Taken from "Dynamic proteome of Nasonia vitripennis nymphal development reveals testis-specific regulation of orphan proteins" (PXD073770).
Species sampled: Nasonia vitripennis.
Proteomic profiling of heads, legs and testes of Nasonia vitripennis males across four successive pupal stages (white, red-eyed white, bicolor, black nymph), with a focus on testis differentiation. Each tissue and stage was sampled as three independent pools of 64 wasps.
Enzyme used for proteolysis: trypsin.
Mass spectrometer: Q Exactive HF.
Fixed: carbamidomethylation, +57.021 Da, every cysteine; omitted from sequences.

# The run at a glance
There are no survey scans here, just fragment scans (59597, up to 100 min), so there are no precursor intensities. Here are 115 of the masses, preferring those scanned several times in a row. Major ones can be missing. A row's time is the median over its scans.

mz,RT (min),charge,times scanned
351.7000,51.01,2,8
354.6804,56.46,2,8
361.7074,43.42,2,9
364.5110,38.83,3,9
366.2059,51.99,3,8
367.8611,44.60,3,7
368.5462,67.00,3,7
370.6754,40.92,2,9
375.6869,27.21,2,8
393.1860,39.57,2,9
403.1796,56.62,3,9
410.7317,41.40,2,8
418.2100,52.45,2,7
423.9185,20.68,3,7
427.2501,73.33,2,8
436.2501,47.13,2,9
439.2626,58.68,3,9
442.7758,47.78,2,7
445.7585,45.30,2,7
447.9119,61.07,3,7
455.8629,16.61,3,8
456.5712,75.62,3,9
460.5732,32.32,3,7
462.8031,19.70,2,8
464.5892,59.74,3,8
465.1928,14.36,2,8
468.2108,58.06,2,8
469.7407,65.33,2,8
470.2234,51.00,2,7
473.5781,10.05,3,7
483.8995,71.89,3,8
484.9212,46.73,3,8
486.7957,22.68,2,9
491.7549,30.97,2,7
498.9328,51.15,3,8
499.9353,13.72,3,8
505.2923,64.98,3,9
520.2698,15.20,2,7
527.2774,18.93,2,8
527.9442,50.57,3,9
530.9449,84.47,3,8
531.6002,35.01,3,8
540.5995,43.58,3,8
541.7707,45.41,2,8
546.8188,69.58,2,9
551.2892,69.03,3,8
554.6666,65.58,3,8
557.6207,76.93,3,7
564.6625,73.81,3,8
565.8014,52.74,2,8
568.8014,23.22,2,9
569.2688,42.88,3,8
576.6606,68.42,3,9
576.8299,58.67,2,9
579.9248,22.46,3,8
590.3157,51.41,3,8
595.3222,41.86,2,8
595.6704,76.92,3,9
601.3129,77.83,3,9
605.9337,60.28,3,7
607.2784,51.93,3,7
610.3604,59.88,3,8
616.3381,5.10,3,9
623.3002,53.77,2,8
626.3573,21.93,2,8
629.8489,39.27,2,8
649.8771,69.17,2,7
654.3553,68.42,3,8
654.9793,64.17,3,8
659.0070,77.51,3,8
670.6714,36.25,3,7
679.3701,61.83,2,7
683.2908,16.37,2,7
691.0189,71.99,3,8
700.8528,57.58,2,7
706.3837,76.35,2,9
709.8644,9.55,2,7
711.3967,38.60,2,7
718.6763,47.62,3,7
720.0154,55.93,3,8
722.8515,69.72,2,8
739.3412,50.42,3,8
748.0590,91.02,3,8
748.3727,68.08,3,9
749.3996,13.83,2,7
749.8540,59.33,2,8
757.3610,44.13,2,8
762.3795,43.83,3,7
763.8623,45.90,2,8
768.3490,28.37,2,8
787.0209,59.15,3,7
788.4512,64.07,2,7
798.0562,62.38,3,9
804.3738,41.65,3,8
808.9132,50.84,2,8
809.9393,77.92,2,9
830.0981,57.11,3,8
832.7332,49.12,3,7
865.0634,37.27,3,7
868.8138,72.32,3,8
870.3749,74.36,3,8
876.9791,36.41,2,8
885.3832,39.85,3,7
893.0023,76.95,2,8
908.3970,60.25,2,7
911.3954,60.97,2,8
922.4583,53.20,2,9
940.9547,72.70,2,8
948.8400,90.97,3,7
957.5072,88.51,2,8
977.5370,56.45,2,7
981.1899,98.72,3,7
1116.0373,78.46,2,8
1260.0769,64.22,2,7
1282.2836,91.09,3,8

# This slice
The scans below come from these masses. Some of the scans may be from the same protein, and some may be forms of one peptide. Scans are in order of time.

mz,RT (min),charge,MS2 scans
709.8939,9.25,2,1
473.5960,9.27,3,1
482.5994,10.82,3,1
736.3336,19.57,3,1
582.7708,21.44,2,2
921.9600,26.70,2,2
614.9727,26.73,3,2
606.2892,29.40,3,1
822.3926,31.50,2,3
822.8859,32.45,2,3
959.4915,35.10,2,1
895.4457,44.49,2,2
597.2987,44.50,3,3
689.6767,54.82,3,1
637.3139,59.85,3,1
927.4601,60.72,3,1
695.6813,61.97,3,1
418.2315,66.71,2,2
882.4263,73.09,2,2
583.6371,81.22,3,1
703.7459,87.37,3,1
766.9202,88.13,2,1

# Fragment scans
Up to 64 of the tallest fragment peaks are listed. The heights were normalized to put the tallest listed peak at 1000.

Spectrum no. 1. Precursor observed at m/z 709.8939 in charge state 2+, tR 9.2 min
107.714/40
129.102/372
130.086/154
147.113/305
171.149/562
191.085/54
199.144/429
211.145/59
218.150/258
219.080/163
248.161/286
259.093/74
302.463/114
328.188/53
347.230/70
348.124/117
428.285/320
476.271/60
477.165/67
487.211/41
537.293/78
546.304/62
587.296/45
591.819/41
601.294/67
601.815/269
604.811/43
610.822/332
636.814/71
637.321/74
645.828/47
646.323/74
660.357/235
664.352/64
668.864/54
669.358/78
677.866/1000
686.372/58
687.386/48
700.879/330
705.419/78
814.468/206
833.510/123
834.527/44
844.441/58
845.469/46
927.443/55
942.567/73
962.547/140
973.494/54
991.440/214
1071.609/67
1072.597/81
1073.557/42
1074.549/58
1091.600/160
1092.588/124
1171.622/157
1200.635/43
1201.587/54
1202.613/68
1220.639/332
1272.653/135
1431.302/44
Ions assigned:
129.102 y1-18
130.086 y1-17
147.113 y1
171.149 a2
199.144 b2
248.161 y2
259.093 int(EE)
328.188 b3
347.230 y3
476.271 y4
537.293 y9-18^2+
546.304 y9^2+
601.815 y10-18^2+
610.822 y10^2+
660.357 y11^2+
700.879 prec-18^2+
705.419 y6
833.510 y7
962.547 y8
1091.600 y9
1171.622 b10
1220.639 y10
ID: VVEEEKTKEVTK
Conf.: 0.99
Further peaks fit a co-eluting peptide: M[Oxidation]AEEKKEEPLAK (2+, m/z 709.86): y2 218.150, b2 219.080, b3 348.124, y4 428.285, b4 477.165, y6 686.372, y7 814.468, y8 942.567, b8 991.440, y9 1071.609

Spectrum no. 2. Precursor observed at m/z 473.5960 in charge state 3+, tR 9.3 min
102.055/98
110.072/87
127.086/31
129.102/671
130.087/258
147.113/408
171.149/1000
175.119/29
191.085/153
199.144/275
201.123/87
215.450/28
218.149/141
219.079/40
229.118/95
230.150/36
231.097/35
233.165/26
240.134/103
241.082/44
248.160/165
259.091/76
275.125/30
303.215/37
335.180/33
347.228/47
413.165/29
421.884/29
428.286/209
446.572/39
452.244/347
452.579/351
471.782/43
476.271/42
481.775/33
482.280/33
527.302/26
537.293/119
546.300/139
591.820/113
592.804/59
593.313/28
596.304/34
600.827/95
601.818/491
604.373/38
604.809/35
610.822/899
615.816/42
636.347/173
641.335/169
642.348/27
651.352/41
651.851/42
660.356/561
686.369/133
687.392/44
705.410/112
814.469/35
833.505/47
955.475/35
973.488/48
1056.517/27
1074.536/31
The same neutral mass as scan 1, at another charge and at about the same time. Recurring here: scan 1's y2, y3, y4, y6, y7, y9^2+, y10^2+ and y11^2+.
Ions assigned:
102.055 immonium E
129.102 y1-18
130.087 y1-17
147.113 y1
171.149 a2
199.144 b2
201.123 int(VT)
229.118 int(VE)
230.150 y2-18
231.097 int(EE-28)
241.082 int(EE-18)
248.160 y2
259.091 int(EE)
347.228 y3
476.271 y4
481.775 y8^2+
482.280 y8^2+ isotope
537.293 y9-18^2+
546.300 y9^2+
601.818 y10-18^2+
604.373 y5
610.822 y10^2+
651.352 y11-18^2+
651.851 y11-17^2+
660.356 y11^2+
705.410 y6
833.505 y7
ID: VVEEEKTKEVTK
Conf.: 0.99

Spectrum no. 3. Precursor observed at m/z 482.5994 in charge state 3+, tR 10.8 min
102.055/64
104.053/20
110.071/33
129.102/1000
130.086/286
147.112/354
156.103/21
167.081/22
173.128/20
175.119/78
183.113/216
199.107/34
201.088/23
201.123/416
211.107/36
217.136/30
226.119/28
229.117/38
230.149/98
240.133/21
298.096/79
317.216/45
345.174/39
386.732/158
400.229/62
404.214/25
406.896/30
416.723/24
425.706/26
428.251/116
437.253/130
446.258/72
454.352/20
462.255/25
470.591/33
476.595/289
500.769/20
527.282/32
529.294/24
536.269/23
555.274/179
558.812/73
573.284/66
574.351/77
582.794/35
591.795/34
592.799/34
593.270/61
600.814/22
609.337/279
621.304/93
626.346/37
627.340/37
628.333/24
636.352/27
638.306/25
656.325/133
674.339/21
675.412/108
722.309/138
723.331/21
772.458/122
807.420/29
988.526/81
Ions assigned:
102.055 a1
129.102 y1-18
130.086 y1-17
147.112 y1
199.107 int(TP)
201.123 a2
211.107 b2-18
229.117 b2
230.149 int(TK)
317.216 y3
345.174 int(TKD)
386.732 y7^2+
428.251 y4-18
437.253 y8^2+
446.258 y4
476.595 prec-18^3+
500.769 b9^2+
527.282 int(PTKEA)
555.274 b5-18
558.812 y10^2+
573.284 b5
574.351 y5
591.795 b11-18^2+
600.814 b11^2+
609.337 y11^2+
626.346 int(PTKEAV)
656.325 b6-18
674.339 b6
675.412 y6
772.458 y7
988.526 y9
ID: EVTKDTPTKEAVK
Conf.: 0.99

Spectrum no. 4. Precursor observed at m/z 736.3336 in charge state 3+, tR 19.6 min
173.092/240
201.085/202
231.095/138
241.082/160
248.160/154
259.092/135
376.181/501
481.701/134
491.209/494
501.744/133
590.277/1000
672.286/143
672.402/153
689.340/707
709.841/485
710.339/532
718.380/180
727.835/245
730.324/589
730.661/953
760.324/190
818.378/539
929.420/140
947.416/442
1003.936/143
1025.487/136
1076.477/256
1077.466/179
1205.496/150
Ions assigned:
173.092 a2
201.085 b2
231.095 int(EE-28)
241.082 int(EE-18)
259.092 int(EE)
376.181 y3
491.209 y4
501.744 b9^2+
590.277 y5
689.340 y6
730.324 prec-18^3+
730.661 prec-17^3+
818.378 y7
929.420 y8-18
947.416 y8
1003.936 y17^2+
1076.477 y9
1205.496 y10
ID: EAAKESKEEEEEEVVDNDK
Conf.: 0.99

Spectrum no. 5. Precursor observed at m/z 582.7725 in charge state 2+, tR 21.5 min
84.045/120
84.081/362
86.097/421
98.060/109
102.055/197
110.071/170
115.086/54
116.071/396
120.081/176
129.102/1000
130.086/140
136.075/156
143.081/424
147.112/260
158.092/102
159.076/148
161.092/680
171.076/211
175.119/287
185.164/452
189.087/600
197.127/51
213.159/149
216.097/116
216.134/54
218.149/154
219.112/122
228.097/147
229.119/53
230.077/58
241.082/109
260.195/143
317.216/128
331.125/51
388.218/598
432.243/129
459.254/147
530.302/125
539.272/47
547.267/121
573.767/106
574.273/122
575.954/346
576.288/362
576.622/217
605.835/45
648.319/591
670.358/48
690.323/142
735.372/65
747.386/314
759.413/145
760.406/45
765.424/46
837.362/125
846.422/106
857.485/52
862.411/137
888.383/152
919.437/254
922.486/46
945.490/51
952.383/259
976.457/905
Ions assigned:
84.081 immonium K-17
129.102 y1-18
130.086 y1-17
147.112 y1
161.092 a2
171.076 b2-18
189.087 b2
216.097 int(TGG)
218.149 y2
228.097 b3-18
230.077 int(GGD)
317.216 y3
331.125 int(TGGD)
432.243 y4
547.267 y5
573.767 prec-18^2+
574.273 prec-18^2+ isotope
648.319 y6
747.386 y7
862.411 y8
919.437 y9
976.457 y10
ID: STGGDVTDDVAK
Conf.: 0.99

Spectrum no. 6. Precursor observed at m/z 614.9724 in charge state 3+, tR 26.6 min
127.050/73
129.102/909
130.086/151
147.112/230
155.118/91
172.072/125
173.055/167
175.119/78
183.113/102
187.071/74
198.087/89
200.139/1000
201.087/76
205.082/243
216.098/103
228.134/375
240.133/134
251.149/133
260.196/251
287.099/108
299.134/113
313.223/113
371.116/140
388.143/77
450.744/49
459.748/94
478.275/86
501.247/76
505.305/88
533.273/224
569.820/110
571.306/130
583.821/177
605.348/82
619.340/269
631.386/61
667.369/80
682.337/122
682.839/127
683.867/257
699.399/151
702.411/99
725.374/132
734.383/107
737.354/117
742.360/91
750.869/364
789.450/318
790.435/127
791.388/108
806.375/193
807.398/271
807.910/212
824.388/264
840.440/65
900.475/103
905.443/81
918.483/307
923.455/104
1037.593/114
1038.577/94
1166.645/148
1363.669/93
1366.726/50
Ions assigned:
183.113 b2-17
187.071 y2-18
200.139 b2
205.082 y2
240.133 int(PAA)
287.099 int(NGD)
313.223 b3
388.143 int(TNGD)
571.306 b5
583.821 b11^2+
619.340 b12^2+
683.867 b13^2+
699.399 b6
725.374 b14-18^2+
734.383 b14^2+
1037.593 b10
1166.645 b11
1366.726 b13
ID: AKIEEKPAAVEAETNGDA
Conf.: 0.99
Further peaks fit a co-eluting peptide: NIIHGSDSVESANKEIK (3+, m/z 614.32): y1 147.112, b2 228.134, y2 260.196, b4 478.275, y6 702.411, b7 737.354, b8 824.388, y8 918.483, b9 923.455, y13 1363.669

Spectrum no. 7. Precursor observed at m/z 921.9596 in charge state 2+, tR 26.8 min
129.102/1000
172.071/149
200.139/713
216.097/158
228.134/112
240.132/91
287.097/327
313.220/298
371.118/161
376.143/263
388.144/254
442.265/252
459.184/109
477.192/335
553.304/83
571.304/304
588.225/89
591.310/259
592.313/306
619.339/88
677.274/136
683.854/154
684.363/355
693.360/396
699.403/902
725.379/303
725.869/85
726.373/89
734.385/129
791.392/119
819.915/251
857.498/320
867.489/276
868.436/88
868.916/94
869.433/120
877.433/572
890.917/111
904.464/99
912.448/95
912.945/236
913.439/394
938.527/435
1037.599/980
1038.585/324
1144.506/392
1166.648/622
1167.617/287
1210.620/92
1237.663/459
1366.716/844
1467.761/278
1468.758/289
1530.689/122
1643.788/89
The same neutral mass as scan 6, in a different charge state and at about the same time. Shared peaks include that scan's b5, b6, b10, b11, b12^2+, b13, b13^2+ and b14^2+.
Ions assigned:
172.071 int(NG)
200.139 b2
216.097 int(TN)
240.132 int(PAA)
287.097 int(NGD)
313.220 b3
376.143 y4
388.144 int(TNGD)
442.265 b4
459.184 y5-18
477.192 y5
553.304 b5-18
571.304 b5
588.225 y6-18
619.339 b12^2+
677.274 y7
683.854 b13^2+
699.403 b6
725.379 b14-18^2+
725.869 b14-17^2+
726.373 b14-17^2+ isotope
734.385 b14^2+
819.915 b16^2+
867.489 b8
868.436 b17-18^2+
868.916 b17-17^2+
877.433 b17^2+
912.945 prec-18^2+
913.439 prec-17^2+
938.527 b9
1037.599 b10
1144.506 y12
1166.648 b11
1237.663 b12
1366.716 b13
1467.761 b14
1468.758 b14 isotope
1530.689 y15
1643.788 y16
ID: AKIEEKPAAVEAETNGDA
Conf.: 0.99

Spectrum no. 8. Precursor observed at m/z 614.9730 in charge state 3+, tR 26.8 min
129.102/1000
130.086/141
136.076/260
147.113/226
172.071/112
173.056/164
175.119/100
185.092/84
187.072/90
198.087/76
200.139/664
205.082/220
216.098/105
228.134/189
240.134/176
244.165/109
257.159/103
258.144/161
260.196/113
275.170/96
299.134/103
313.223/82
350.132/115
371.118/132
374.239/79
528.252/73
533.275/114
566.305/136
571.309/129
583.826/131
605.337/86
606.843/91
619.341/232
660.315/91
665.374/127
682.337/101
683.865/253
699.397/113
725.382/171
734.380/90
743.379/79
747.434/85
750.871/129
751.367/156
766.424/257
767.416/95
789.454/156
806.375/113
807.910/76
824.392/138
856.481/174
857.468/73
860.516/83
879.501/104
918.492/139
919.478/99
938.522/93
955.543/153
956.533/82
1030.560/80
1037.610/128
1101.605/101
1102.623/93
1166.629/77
The same precursor as scan 6 and at about the same time. Shared peaks include scan 6's b6, b10, b11, b11^2+, b12^2+, b13^2+, b14^2+ and y2.
Ions assigned:
187.072 y2-18
200.139 b2
205.082 y2
240.134 int(PAA)
313.223 b3
571.309 b5
583.826 b11^2+
619.341 b12^2+
683.865 b13^2+
699.397 b6
725.382 b14-18^2+
734.380 b14^2+
938.522 b9
1037.610 b10
1166.629 b11
ID: AKIEEKPAAVEAETNGDA
Conf.: 0.99
Further peaks fit a co-eluting peptide: KAGCNVLLVQK (2+, m/z 615.36): y1 147.113, b3 257.159, y2 275.170, y3 374.239, b9 955.543, y10 1101.605

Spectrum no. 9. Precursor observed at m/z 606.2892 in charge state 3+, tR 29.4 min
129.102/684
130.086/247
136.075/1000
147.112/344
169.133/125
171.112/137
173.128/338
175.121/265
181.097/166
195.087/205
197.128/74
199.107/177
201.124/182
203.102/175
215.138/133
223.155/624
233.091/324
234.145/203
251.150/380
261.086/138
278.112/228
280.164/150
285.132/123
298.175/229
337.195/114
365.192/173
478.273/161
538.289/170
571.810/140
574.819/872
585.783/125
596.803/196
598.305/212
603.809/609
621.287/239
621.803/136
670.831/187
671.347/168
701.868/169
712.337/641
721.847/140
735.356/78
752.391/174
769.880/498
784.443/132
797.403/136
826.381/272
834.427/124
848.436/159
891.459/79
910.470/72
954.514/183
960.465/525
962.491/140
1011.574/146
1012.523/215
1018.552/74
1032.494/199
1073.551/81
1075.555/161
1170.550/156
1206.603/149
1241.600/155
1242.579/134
Ions assigned: no ion series assigned
ID: not identified

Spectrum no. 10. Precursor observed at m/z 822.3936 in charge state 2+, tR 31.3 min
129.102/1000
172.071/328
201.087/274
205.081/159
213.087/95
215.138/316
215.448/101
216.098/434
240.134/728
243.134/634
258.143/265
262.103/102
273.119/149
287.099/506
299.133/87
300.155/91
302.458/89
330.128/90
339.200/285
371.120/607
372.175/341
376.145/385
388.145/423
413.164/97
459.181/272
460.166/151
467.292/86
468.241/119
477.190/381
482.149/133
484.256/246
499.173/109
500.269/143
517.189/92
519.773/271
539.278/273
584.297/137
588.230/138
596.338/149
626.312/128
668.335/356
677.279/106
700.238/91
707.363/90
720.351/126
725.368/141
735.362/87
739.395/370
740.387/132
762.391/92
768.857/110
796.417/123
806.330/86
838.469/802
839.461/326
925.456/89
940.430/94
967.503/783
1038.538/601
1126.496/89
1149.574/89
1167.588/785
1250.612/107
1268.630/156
Relative to scan 6, this peptide measures about 199.12 Da lighter. Recurring here: scan 6's y2. Moved by the same mass, divided by the ion's charge: that scan's b5 to 372.175 (b3 here), b6 to 500.269 (b4 here), b10 to 838.469 (b8 here), b11 to 967.503 (b9 here), b11^2+ to 484.256 (b9^2+ here).
Ions assigned:
172.071 int(NG)
201.087 int(EA)
205.081 y2
215.138 a2
216.098 int(TN)
240.134 int(PAA)
243.134 b2
258.143 int(EK)
262.103 y3
273.119 int(TNG)
287.099 int(NGD)
300.155 int(AVE)
330.128 int(EAE)
339.200 int(PAAV)
372.175 b3
376.145 y4
388.145 int(TNGD)
459.181 y5-18
460.166 y5-17
468.241 int(PAAVE)
477.190 y5
484.256 b9^2+
500.269 b4
519.773 b10^2+
539.278 int(PAAVEA)
584.297 b11^2+
588.230 y6-18
626.312 b12-17^2+
677.279 y7
720.351 b14^2+
739.395 b7
768.857 b15-18^2+
838.469 b8
967.503 b9
1038.538 b10
1126.496 y12-18
1149.574 b11-18
1167.588 b11
1250.612 b12-18
1268.630 b12
ID: IEEKPAAVEAETNGDA
Conf.: 0.99

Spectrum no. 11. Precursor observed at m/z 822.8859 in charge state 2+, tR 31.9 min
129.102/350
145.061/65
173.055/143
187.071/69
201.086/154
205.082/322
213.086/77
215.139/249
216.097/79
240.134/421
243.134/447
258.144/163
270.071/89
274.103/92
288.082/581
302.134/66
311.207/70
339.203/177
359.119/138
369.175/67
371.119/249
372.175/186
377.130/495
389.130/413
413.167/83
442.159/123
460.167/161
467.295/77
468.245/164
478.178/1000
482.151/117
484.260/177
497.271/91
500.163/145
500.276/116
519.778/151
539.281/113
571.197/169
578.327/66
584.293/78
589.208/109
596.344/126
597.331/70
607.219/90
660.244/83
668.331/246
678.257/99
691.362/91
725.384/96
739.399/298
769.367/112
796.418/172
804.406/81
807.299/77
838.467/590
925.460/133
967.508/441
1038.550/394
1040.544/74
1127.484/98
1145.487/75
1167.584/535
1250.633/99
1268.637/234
Against scan 10, this peptide measures about 0.98 Da heavier. The peaks in common include scan 10's b9, b9^2+, b10, b10^2+, b11, b11^2+, b12 and y2. Shifted by that mass: scan 10's y4 to 377.130, y5 to 478.178, y7 to 678.257.
Ions assigned:
145.061 int(N[Deamidated]G-28)
173.055 int(N[Deamidated]G)
187.071 y2-18
201.086 int(EA)
205.082 y2
215.139 a2
240.134 int(PAA)
243.134 b2
258.144 int(EK)
274.103 int(TN[Deamidated]G)
288.082 int(N[Deamidated]GD)
302.134 int(AET)
339.203 int(PAAV)
359.119 y4-18
372.175 b3
377.130 y4
389.130 int(TN[Deamidated]GD)
460.167 y5-18
468.245 int(PAAVE)
478.178 y5
484.260 b9^2+
500.276 b4
519.778 b10^2+
539.281 int(PAAVEA)
584.293 b11^2+
589.208 y6-18
597.331 b5
607.219 y6
660.244 y7-18
678.257 y7
739.399 b7
807.299 y8
838.467 b8
967.508 b9
1038.550 b10
1127.484 y12-18
1145.487 y12
1167.584 b11
1250.633 b12-18
1268.637 b12
ID: IEEKPAAVEAETN[Deamidated]GDA
Conf.: 0.98

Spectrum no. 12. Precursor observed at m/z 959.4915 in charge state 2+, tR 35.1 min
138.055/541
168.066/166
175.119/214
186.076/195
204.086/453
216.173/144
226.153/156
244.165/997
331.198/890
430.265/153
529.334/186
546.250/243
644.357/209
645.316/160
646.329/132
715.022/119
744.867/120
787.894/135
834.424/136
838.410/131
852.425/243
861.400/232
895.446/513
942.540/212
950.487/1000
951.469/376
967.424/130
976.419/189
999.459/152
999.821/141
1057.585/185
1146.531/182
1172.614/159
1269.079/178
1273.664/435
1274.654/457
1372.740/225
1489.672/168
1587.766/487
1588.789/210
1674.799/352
Ions assigned:
226.153 y2-18
244.165 y2
331.198 y3
430.265 y4
529.334 y5
546.250 b6
644.357 y6
645.316 b7
744.867 b15^2+
861.400 b9
895.446 y18^2+
950.487 prec-18^2+
976.419 b10
1057.585 y10
1146.531 b12
1172.614 y11
1273.664 y12
1372.740 y13
1587.766 b16
1674.799 b17
ID: KSTGGDVTDDVAKDVVSPK
Conf.: 0.99

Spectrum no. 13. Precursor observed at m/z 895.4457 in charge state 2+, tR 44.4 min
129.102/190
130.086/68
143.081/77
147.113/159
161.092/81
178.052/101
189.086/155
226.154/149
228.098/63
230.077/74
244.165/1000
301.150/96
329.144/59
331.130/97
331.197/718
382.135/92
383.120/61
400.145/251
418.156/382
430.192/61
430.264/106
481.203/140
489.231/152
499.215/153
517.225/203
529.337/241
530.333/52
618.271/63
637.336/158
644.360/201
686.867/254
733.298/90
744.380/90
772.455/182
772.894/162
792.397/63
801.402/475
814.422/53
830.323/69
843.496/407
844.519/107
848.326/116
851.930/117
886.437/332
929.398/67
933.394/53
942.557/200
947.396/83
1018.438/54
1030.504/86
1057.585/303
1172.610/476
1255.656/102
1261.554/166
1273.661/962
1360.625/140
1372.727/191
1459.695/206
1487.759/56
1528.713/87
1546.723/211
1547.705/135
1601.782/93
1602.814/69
Against scan 12, the neutral mass is about 128.09 Da lighter. The peaks in common include scan 12's y3, y4, y5, y6, y10, y11, y12 and y13. Shifted by that mass: that scan's b6 to 418.156 (b5 here), b7 to 517.225 (b6 here), b9 to 733.298 (b8 here), b10 to 848.326 (b9 here), b12 to 1018.438 (b11 here).
Ions assigned:
129.102 y1-18
130.086 y1-17
147.113 y1
161.092 a2
189.086 b2
226.154 y2-18
228.098 b3-18
230.077 int(GGD)
244.165 y2
329.144 int(GGDV)
331.197 y3
400.145 b5-18
418.156 b5
430.264 y4
489.231 a6
499.215 b6-18
517.225 b6
529.337 y5
618.271 b7
637.336 y12^2+
644.360 y6
686.867 y13^2+
733.298 b8
744.380 y14^2+
772.455 y7
772.894 y15^2+
792.397 y16-18^2+
801.402 y16^2+
830.323 b9-18
843.496 y8
848.326 b9
851.930 y17^2+
886.437 prec-18^2+
942.557 y9
947.396 b10
1018.438 b11
1057.585 y10
1172.610 y11
1255.656 y12-18
1261.554 b13
1273.661 y12
1360.625 b14
1372.727 y13
1459.695 b15
1487.759 y14
1528.713 b16-18
1546.723 b16
1601.782 y16
ID: STGGDVTDDVAKDVVSPK
Conf.: 0.99

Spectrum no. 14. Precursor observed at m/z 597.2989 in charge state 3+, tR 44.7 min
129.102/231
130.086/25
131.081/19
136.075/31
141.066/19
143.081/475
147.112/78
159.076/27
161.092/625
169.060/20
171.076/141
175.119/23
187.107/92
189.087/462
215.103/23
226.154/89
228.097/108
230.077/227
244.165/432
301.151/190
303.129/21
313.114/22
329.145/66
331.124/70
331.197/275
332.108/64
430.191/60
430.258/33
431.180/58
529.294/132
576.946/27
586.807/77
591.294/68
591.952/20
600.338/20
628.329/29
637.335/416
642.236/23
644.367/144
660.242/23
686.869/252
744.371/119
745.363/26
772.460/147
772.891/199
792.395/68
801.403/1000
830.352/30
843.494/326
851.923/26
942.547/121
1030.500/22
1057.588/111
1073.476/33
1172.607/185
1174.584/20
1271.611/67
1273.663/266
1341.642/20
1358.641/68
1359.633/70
The same neutral mass as scan 13, at another charge and at about the same time. The peaks in common include scan 13's y11, y12, y12^2+, y13^2+, y14^2+, y15^2+, y16^2+ and y17^2+.
Ions assigned:
129.102 y1-18
130.086 y1-17
131.081 int(TG-28)
141.066 int(TG-18)
147.112 y1
159.076 int(TG)
161.092 a2
171.076 b2-18
187.107 int(VS)
189.087 b2
215.103 int(DV)
226.154 y2-18
228.097 b3-18
230.077 int(GGD)
244.165 y2
303.129 b4
329.145 int(GGDV)
331.124 int(TGGD)
331.197 y3
332.108 int(TDD)
529.294 y10^2+
586.807 y11^2+
591.294 prec-18^3+
628.329 y12-18^2+
637.335 y12^2+
644.367 y6
686.869 y13^2+
744.371 y14^2+
772.460 y7
772.891 y15^2+
792.395 y16-18^2+
801.403 y16^2+
843.494 y8
851.923 y17^2+
942.547 y9
1057.588 y10
1172.607 y11
1273.663 y12
ID: STGGDVTDDVAKDVVSPK
Conf.: 0.99

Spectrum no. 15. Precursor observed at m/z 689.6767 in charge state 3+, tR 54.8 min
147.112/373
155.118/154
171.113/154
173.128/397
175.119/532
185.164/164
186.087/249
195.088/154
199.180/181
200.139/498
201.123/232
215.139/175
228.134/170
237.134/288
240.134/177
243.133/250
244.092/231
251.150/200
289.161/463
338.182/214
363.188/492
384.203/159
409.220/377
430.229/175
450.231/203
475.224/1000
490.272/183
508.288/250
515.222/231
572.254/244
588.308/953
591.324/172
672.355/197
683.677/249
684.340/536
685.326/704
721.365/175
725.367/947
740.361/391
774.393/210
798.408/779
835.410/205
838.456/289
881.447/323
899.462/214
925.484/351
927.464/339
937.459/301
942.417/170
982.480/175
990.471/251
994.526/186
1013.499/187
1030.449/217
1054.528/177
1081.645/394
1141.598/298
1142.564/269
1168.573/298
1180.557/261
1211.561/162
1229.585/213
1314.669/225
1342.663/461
Ions assigned:
171.113 int(GL)
173.128 int(SL-28)
175.119 y1
201.123 int(SL)
215.139 int(LT)
244.092 int(NE)
251.150 int(LH)
289.161 y2
338.182 int(SLH)
363.188 y6^2+
450.231 b8^2+
475.224 y4
515.222 b4
572.254 b5
588.308 y5
683.677 prec-18^3+
685.326 b6
725.367 y6
740.361 b13^2+
798.408 b7
838.456 y7
881.447 b8-18
899.462 b8
925.484 y8
1013.499 b9
1054.528 y9
1142.564 b10
1168.573 y10
1211.561 b11-18
1229.585 b11
1314.669 a12
1342.663 b12
ID: [Acetyl]-SRNDGLLTNESLHLGENR
Conf.: 0.99

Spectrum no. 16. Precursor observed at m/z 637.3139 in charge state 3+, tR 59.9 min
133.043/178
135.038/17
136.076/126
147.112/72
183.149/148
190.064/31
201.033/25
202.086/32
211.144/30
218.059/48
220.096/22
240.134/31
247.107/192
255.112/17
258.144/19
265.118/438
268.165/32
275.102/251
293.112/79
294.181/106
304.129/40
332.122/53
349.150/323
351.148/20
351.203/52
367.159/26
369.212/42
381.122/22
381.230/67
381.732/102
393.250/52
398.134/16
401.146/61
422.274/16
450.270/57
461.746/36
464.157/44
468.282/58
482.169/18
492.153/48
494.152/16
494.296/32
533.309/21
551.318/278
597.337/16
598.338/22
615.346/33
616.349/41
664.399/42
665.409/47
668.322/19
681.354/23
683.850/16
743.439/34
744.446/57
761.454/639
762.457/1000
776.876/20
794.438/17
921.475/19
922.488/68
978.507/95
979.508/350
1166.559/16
Ions assigned: no ion series assigned
ID: unidentified
A peptide near this m/z would explain some peaks: EYGCPIGTVFK (2+, m/z 635.81): y1 147.112, b2 293.112, y2 294.181, y3 393.250, y4 494.296, y5 551.318, y6 664.399, y7 761.454, y9 978.507

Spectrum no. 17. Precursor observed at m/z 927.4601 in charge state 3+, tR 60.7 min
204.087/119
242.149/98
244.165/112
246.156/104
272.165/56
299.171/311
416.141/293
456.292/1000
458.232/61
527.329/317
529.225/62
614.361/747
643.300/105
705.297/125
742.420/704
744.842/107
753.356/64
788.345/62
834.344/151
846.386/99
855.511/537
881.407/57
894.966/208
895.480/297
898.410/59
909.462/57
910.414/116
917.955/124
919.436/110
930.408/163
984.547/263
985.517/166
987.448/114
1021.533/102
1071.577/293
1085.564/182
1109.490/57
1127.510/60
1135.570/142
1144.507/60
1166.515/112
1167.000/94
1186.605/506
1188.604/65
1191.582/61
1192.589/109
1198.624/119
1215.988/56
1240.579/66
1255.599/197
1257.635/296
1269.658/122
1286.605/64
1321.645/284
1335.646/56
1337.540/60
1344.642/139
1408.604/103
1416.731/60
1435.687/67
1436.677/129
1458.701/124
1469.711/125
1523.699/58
Ions assigned:
242.149 int(LQ)
246.156 y2
299.171 b3
456.292 y4
527.329 y5
614.361 y6
742.420 y7
753.356 b15-17^2+
846.386 b17-17^2+
855.511 y8
898.410 b18^2+
984.547 y9
1021.533 b10
1071.577 y10
1186.605 y11
1257.635 y12
1321.645 b13
1435.687 b14
1458.701 y14
ID: ANLLGLHTSNNGENSADSELQSAPLAR picked at isotope +1
Conf.: 0.98

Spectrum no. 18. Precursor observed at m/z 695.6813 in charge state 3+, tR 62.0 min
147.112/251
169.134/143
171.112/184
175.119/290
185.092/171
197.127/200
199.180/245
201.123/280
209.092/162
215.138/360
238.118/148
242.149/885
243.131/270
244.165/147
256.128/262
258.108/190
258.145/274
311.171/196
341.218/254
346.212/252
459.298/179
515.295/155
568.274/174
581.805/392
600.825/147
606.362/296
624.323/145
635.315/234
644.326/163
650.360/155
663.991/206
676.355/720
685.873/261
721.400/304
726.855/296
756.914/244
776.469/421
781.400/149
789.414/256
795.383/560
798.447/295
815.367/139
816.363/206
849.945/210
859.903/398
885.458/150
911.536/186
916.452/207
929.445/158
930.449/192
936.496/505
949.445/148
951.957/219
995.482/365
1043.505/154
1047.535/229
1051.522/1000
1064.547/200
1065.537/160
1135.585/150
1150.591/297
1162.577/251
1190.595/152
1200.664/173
Ions assigned:
147.112 y1
258.145 y2-17
346.212 y3
459.298 y4
606.362 y5
776.469 y7
789.414 b7
936.496 y8
949.445 b8
1047.535 y9-17
1064.547 y9
1135.585 y10
ID: FKESSPLCAQCGLFLAQK picked at isotope +1
Conf.: 0.99

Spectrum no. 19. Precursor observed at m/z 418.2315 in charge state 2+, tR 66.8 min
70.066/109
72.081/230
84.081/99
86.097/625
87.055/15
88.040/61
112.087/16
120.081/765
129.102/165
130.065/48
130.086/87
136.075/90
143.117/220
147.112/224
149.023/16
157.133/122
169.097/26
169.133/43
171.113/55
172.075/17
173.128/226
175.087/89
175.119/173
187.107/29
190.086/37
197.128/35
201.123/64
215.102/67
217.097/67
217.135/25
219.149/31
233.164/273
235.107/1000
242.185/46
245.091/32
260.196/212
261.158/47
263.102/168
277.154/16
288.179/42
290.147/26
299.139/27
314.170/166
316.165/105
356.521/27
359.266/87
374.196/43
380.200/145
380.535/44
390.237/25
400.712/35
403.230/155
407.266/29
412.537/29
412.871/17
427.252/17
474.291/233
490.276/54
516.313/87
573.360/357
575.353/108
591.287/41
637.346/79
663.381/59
Ions assigned:
72.081 immonium V
84.081 immonium K-17
86.097 immonium L/I
88.040 a1
120.081 immonium F
129.102 y1-18
130.086 y1-17
147.112 y1
187.107 int(VD-28)
215.102 int(VD)
235.107 a2
242.185 y2-18
245.091 b2-18
260.196 y2
263.102 b2
314.170 int(VDV)
359.266 y3
427.252 int(VDVL)
474.291 y4
573.360 y5
ID: DFVDVLK
Conf.: 0.99

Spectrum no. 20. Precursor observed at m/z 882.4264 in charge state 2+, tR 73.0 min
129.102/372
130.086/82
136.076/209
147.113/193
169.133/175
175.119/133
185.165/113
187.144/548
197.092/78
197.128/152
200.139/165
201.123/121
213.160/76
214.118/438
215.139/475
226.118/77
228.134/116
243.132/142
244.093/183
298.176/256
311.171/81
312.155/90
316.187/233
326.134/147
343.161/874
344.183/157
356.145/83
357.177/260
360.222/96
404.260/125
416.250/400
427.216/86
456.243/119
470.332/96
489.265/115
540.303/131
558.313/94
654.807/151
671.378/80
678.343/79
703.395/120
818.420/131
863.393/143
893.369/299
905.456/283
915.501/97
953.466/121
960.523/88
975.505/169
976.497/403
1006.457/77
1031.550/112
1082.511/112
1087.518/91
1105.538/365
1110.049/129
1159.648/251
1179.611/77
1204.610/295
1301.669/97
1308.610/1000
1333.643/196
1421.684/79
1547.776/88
Ions assigned:
129.102 y1-18
130.086 y1-17
147.113 y1
197.092 b2-17
214.118 b2
326.134 b3-17
343.161 b3
356.145 int(PEE)
357.177 int(NEL)
416.250 y4
456.243 b4
654.807 y11^2+
678.343 y6
953.466 y8
1082.511 y9
1308.610 y11
1421.684 y12
ID: VNELPEEFQFDPATK
Conf.: 0.99

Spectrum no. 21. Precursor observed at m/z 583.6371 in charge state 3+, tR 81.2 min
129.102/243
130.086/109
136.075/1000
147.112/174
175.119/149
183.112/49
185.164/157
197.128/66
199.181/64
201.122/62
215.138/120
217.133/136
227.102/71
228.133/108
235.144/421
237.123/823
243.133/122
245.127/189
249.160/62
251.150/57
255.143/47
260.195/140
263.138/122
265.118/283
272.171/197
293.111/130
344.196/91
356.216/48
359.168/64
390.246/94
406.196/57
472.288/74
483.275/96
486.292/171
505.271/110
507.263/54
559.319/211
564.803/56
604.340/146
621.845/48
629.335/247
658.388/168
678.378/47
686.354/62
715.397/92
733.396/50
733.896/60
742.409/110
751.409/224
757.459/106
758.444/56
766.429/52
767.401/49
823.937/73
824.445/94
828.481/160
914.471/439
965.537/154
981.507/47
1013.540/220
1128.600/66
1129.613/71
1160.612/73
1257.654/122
Ions assigned:
136.075 immonium Y
175.119 y1
217.133 int(PF-28)
228.133 int(IN)
237.123 a2
245.127 int(PF)
265.118 b2
344.196 int(PFV)
359.168 int(NPF)
390.246 y3
505.271 y4
604.340 y5
629.335 y10^2+
686.354 y11^2+
733.396 y6-18
733.896 y12-18^2+
751.409 y6
914.471 y7
1013.540 y8
1160.612 y9
1257.654 y10
ID: TYINPFVYFVDSKR
Conf.: 0.99
Further peaks fit a co-eluting peptide: VYEILYHLTQPEIK (3+, m/z 582.65): y1 147.112, y2 260.195, b2 263.138, y4 486.292, y6 715.397, y7 828.481, y8 965.537, y9 1128.600

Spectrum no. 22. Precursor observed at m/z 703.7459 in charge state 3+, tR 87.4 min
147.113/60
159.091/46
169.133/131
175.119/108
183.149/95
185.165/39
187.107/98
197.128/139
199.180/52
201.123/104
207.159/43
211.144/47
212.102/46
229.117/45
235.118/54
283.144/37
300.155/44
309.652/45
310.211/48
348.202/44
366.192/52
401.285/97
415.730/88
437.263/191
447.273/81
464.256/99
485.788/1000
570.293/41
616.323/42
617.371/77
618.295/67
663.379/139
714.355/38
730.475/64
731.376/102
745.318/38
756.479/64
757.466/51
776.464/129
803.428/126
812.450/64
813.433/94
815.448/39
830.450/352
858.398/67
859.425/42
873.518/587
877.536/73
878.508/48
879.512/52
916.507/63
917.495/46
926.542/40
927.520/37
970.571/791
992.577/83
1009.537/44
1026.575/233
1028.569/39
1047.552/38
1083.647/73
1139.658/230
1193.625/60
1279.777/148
Ions assigned:
169.133 int(VP-28)
175.119 y1
183.149 int(LP-28)
197.128 int(VP)
201.123 int(DL-28)
211.144 int(LP)
212.102 b2
229.117 int(DL)
235.118 int(PH)
283.144 b3
309.652 b6^2+
310.211 int(IVP)
348.202 int(PHI)
366.192 b7^2+
401.285 y3
415.730 b8^2+
437.263 y7^2+
447.273 int(PHIV)
464.256 b9^2+
485.788 y8^2+
570.293 int(PPLFD)
618.295 b6
663.379 y5
714.355 b7-17
731.376 b7
776.464 y6
812.450 b8-18
813.433 b8-17
830.450 b8
873.518 y7
970.571 y8
1009.537 b10-17
1026.575 b10
1083.647 y9
1139.658 b11
1279.777 y11
ID: NPATPHIVPVLPPLFDLLR
Conf.: 0.99

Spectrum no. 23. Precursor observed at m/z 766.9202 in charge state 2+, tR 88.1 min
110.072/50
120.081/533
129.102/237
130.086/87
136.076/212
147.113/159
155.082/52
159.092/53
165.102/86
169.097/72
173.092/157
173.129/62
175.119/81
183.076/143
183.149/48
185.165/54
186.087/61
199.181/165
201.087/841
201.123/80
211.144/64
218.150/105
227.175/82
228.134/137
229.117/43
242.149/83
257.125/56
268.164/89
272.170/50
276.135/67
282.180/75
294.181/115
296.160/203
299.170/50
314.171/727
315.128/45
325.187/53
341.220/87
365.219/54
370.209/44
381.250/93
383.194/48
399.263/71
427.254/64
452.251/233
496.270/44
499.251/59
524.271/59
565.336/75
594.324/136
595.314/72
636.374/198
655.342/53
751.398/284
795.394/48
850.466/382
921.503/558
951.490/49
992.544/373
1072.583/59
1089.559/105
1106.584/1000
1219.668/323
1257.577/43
Ions assigned:
120.081 immonium F
129.102 y1-18
130.086 y1-17
147.113 y1
173.092 a2
173.129 int(LS-28)
183.076 b2-18
186.087 int(NA)
199.181 int(LI-28)
201.087 b2
201.123 int(LS)
227.175 int(LI)
228.134 int(IN)
242.149 int(AAV)
257.125 int(NAA)
294.181 y2
296.160 b3-18
299.170 int(INA)
314.171 b3
341.220 int(LIN)
365.219 y3
370.209 int(INAA)
399.263 a4
427.254 b4
452.251 y4
524.271 b5-17
565.336 y5
594.324 b6-18
595.314 b6-17
636.374 y6
751.398 y7
850.466 y8
921.503 y9
992.544 y10
1089.559 y11-17
1106.584 y11
1219.668 y12
ID: EALINAAVDALSAFK
Conf.: 0.99

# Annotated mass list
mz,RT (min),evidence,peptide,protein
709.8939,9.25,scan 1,VVEEEKTKEVTK,Uncharacterized protein (A0A7M7LLB1)
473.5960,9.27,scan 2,VVEEEKTKEVTK,Uncharacterized protein (A0A7M7LLB1)
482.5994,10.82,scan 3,EVTKDTPTKEAVK,Uncharacterized protein (A0A7M7LLB1)
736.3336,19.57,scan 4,EAAKESKEEEEEEVVDNDK,Uncharacterized protein (A0A7M7LLB1)
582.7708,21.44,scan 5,STGGDVTDDVAK,Uncharacterized protein (A0A7M7LLB1)
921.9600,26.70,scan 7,AKIEEKPAAVEAETNGDA,Uncharacterized protein (A0A7M7LLB1)
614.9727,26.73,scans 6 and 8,AKIEEKPAAVEAETNGDA,Uncharacterized protein (A0A7M7LLB1)
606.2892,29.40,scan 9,unlabelled,-
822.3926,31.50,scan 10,IEEKPAAVEAETNGDA,Uncharacterized protein (A0A7M7LLB1)
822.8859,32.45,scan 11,IEEKPAAVEAETN[Deamidated]GDA,Uncharacterized protein (A0A7M7LLB1)
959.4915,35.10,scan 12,KSTGGDVTDDVAKDVVSPK,Uncharacterized protein (A0A7M7LLB1)
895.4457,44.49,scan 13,STGGDVTDDVAKDVVSPK,Uncharacterized protein (A0A7M7LLB1)
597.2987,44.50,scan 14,STGGDVTDDVAKDVVSPK,Uncharacterized protein (A0A7M7LLB1)
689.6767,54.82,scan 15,[Acetyl]-SRNDGLLTNESLHLGENR,Protein transport protein Sec24A (A0A7M7GBE2)
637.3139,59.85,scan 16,unlabelled,-
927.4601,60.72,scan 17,ANLLGLHTSNNGENSADSELQSAPLAR picked at isotope +1,Importin N-terminal domain-containing protein (A0A7M7LQG1)
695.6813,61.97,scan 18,FKESSPLCAQCGLFLAQK picked at isotope +1,Importin N-terminal domain-containing protein (A0A7M7LQG1)
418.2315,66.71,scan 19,DFVDVLK,Importin N-terminal domain-containing protein (A0A7M7LQG1)
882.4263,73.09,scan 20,VNELPEEFQFDPATK,Protein transport protein Sec24A (A0A7M7GBE2)
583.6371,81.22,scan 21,TYINPFVYFVDSKR,Protein transport protein Sec24A (A0A7M7GBE2)
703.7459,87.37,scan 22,NPATPHIVPVLPPLFDLLR,Importin N-terminal domain-containing protein (A0A7M7LQG1)
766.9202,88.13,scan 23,EALINAAVDALSAFK,Protein transport protein Sec24A (A0A7M7GBE2)

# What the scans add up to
- Scans 1, 2, 3, 4, 5, 6, 7, 8, 10, 11, 12, 13 and 14: 8 peptides of Uncharacterized protein (100116369, A0A7M7LLB1). These scans cover residues 19-39, 43-61, 109-127 and 129-146 of its 146 residues.
- Scans 15, 20, 21 and 23: 4 peptides of Protein transport protein Sec24A (100122827, A0A7M7GBE2). These scans cover residues 2-19, 617-630, 639-653 and 1045-1059 of its 1271 residues.
- Scans 17, 18, 19 and 22: 4 peptides of Importin N-terminal domain-containing protein (A0A7M7LQG1). These scans cover residues 43-60, 765-783, 813-839 and 969-975 of its 1216 residues.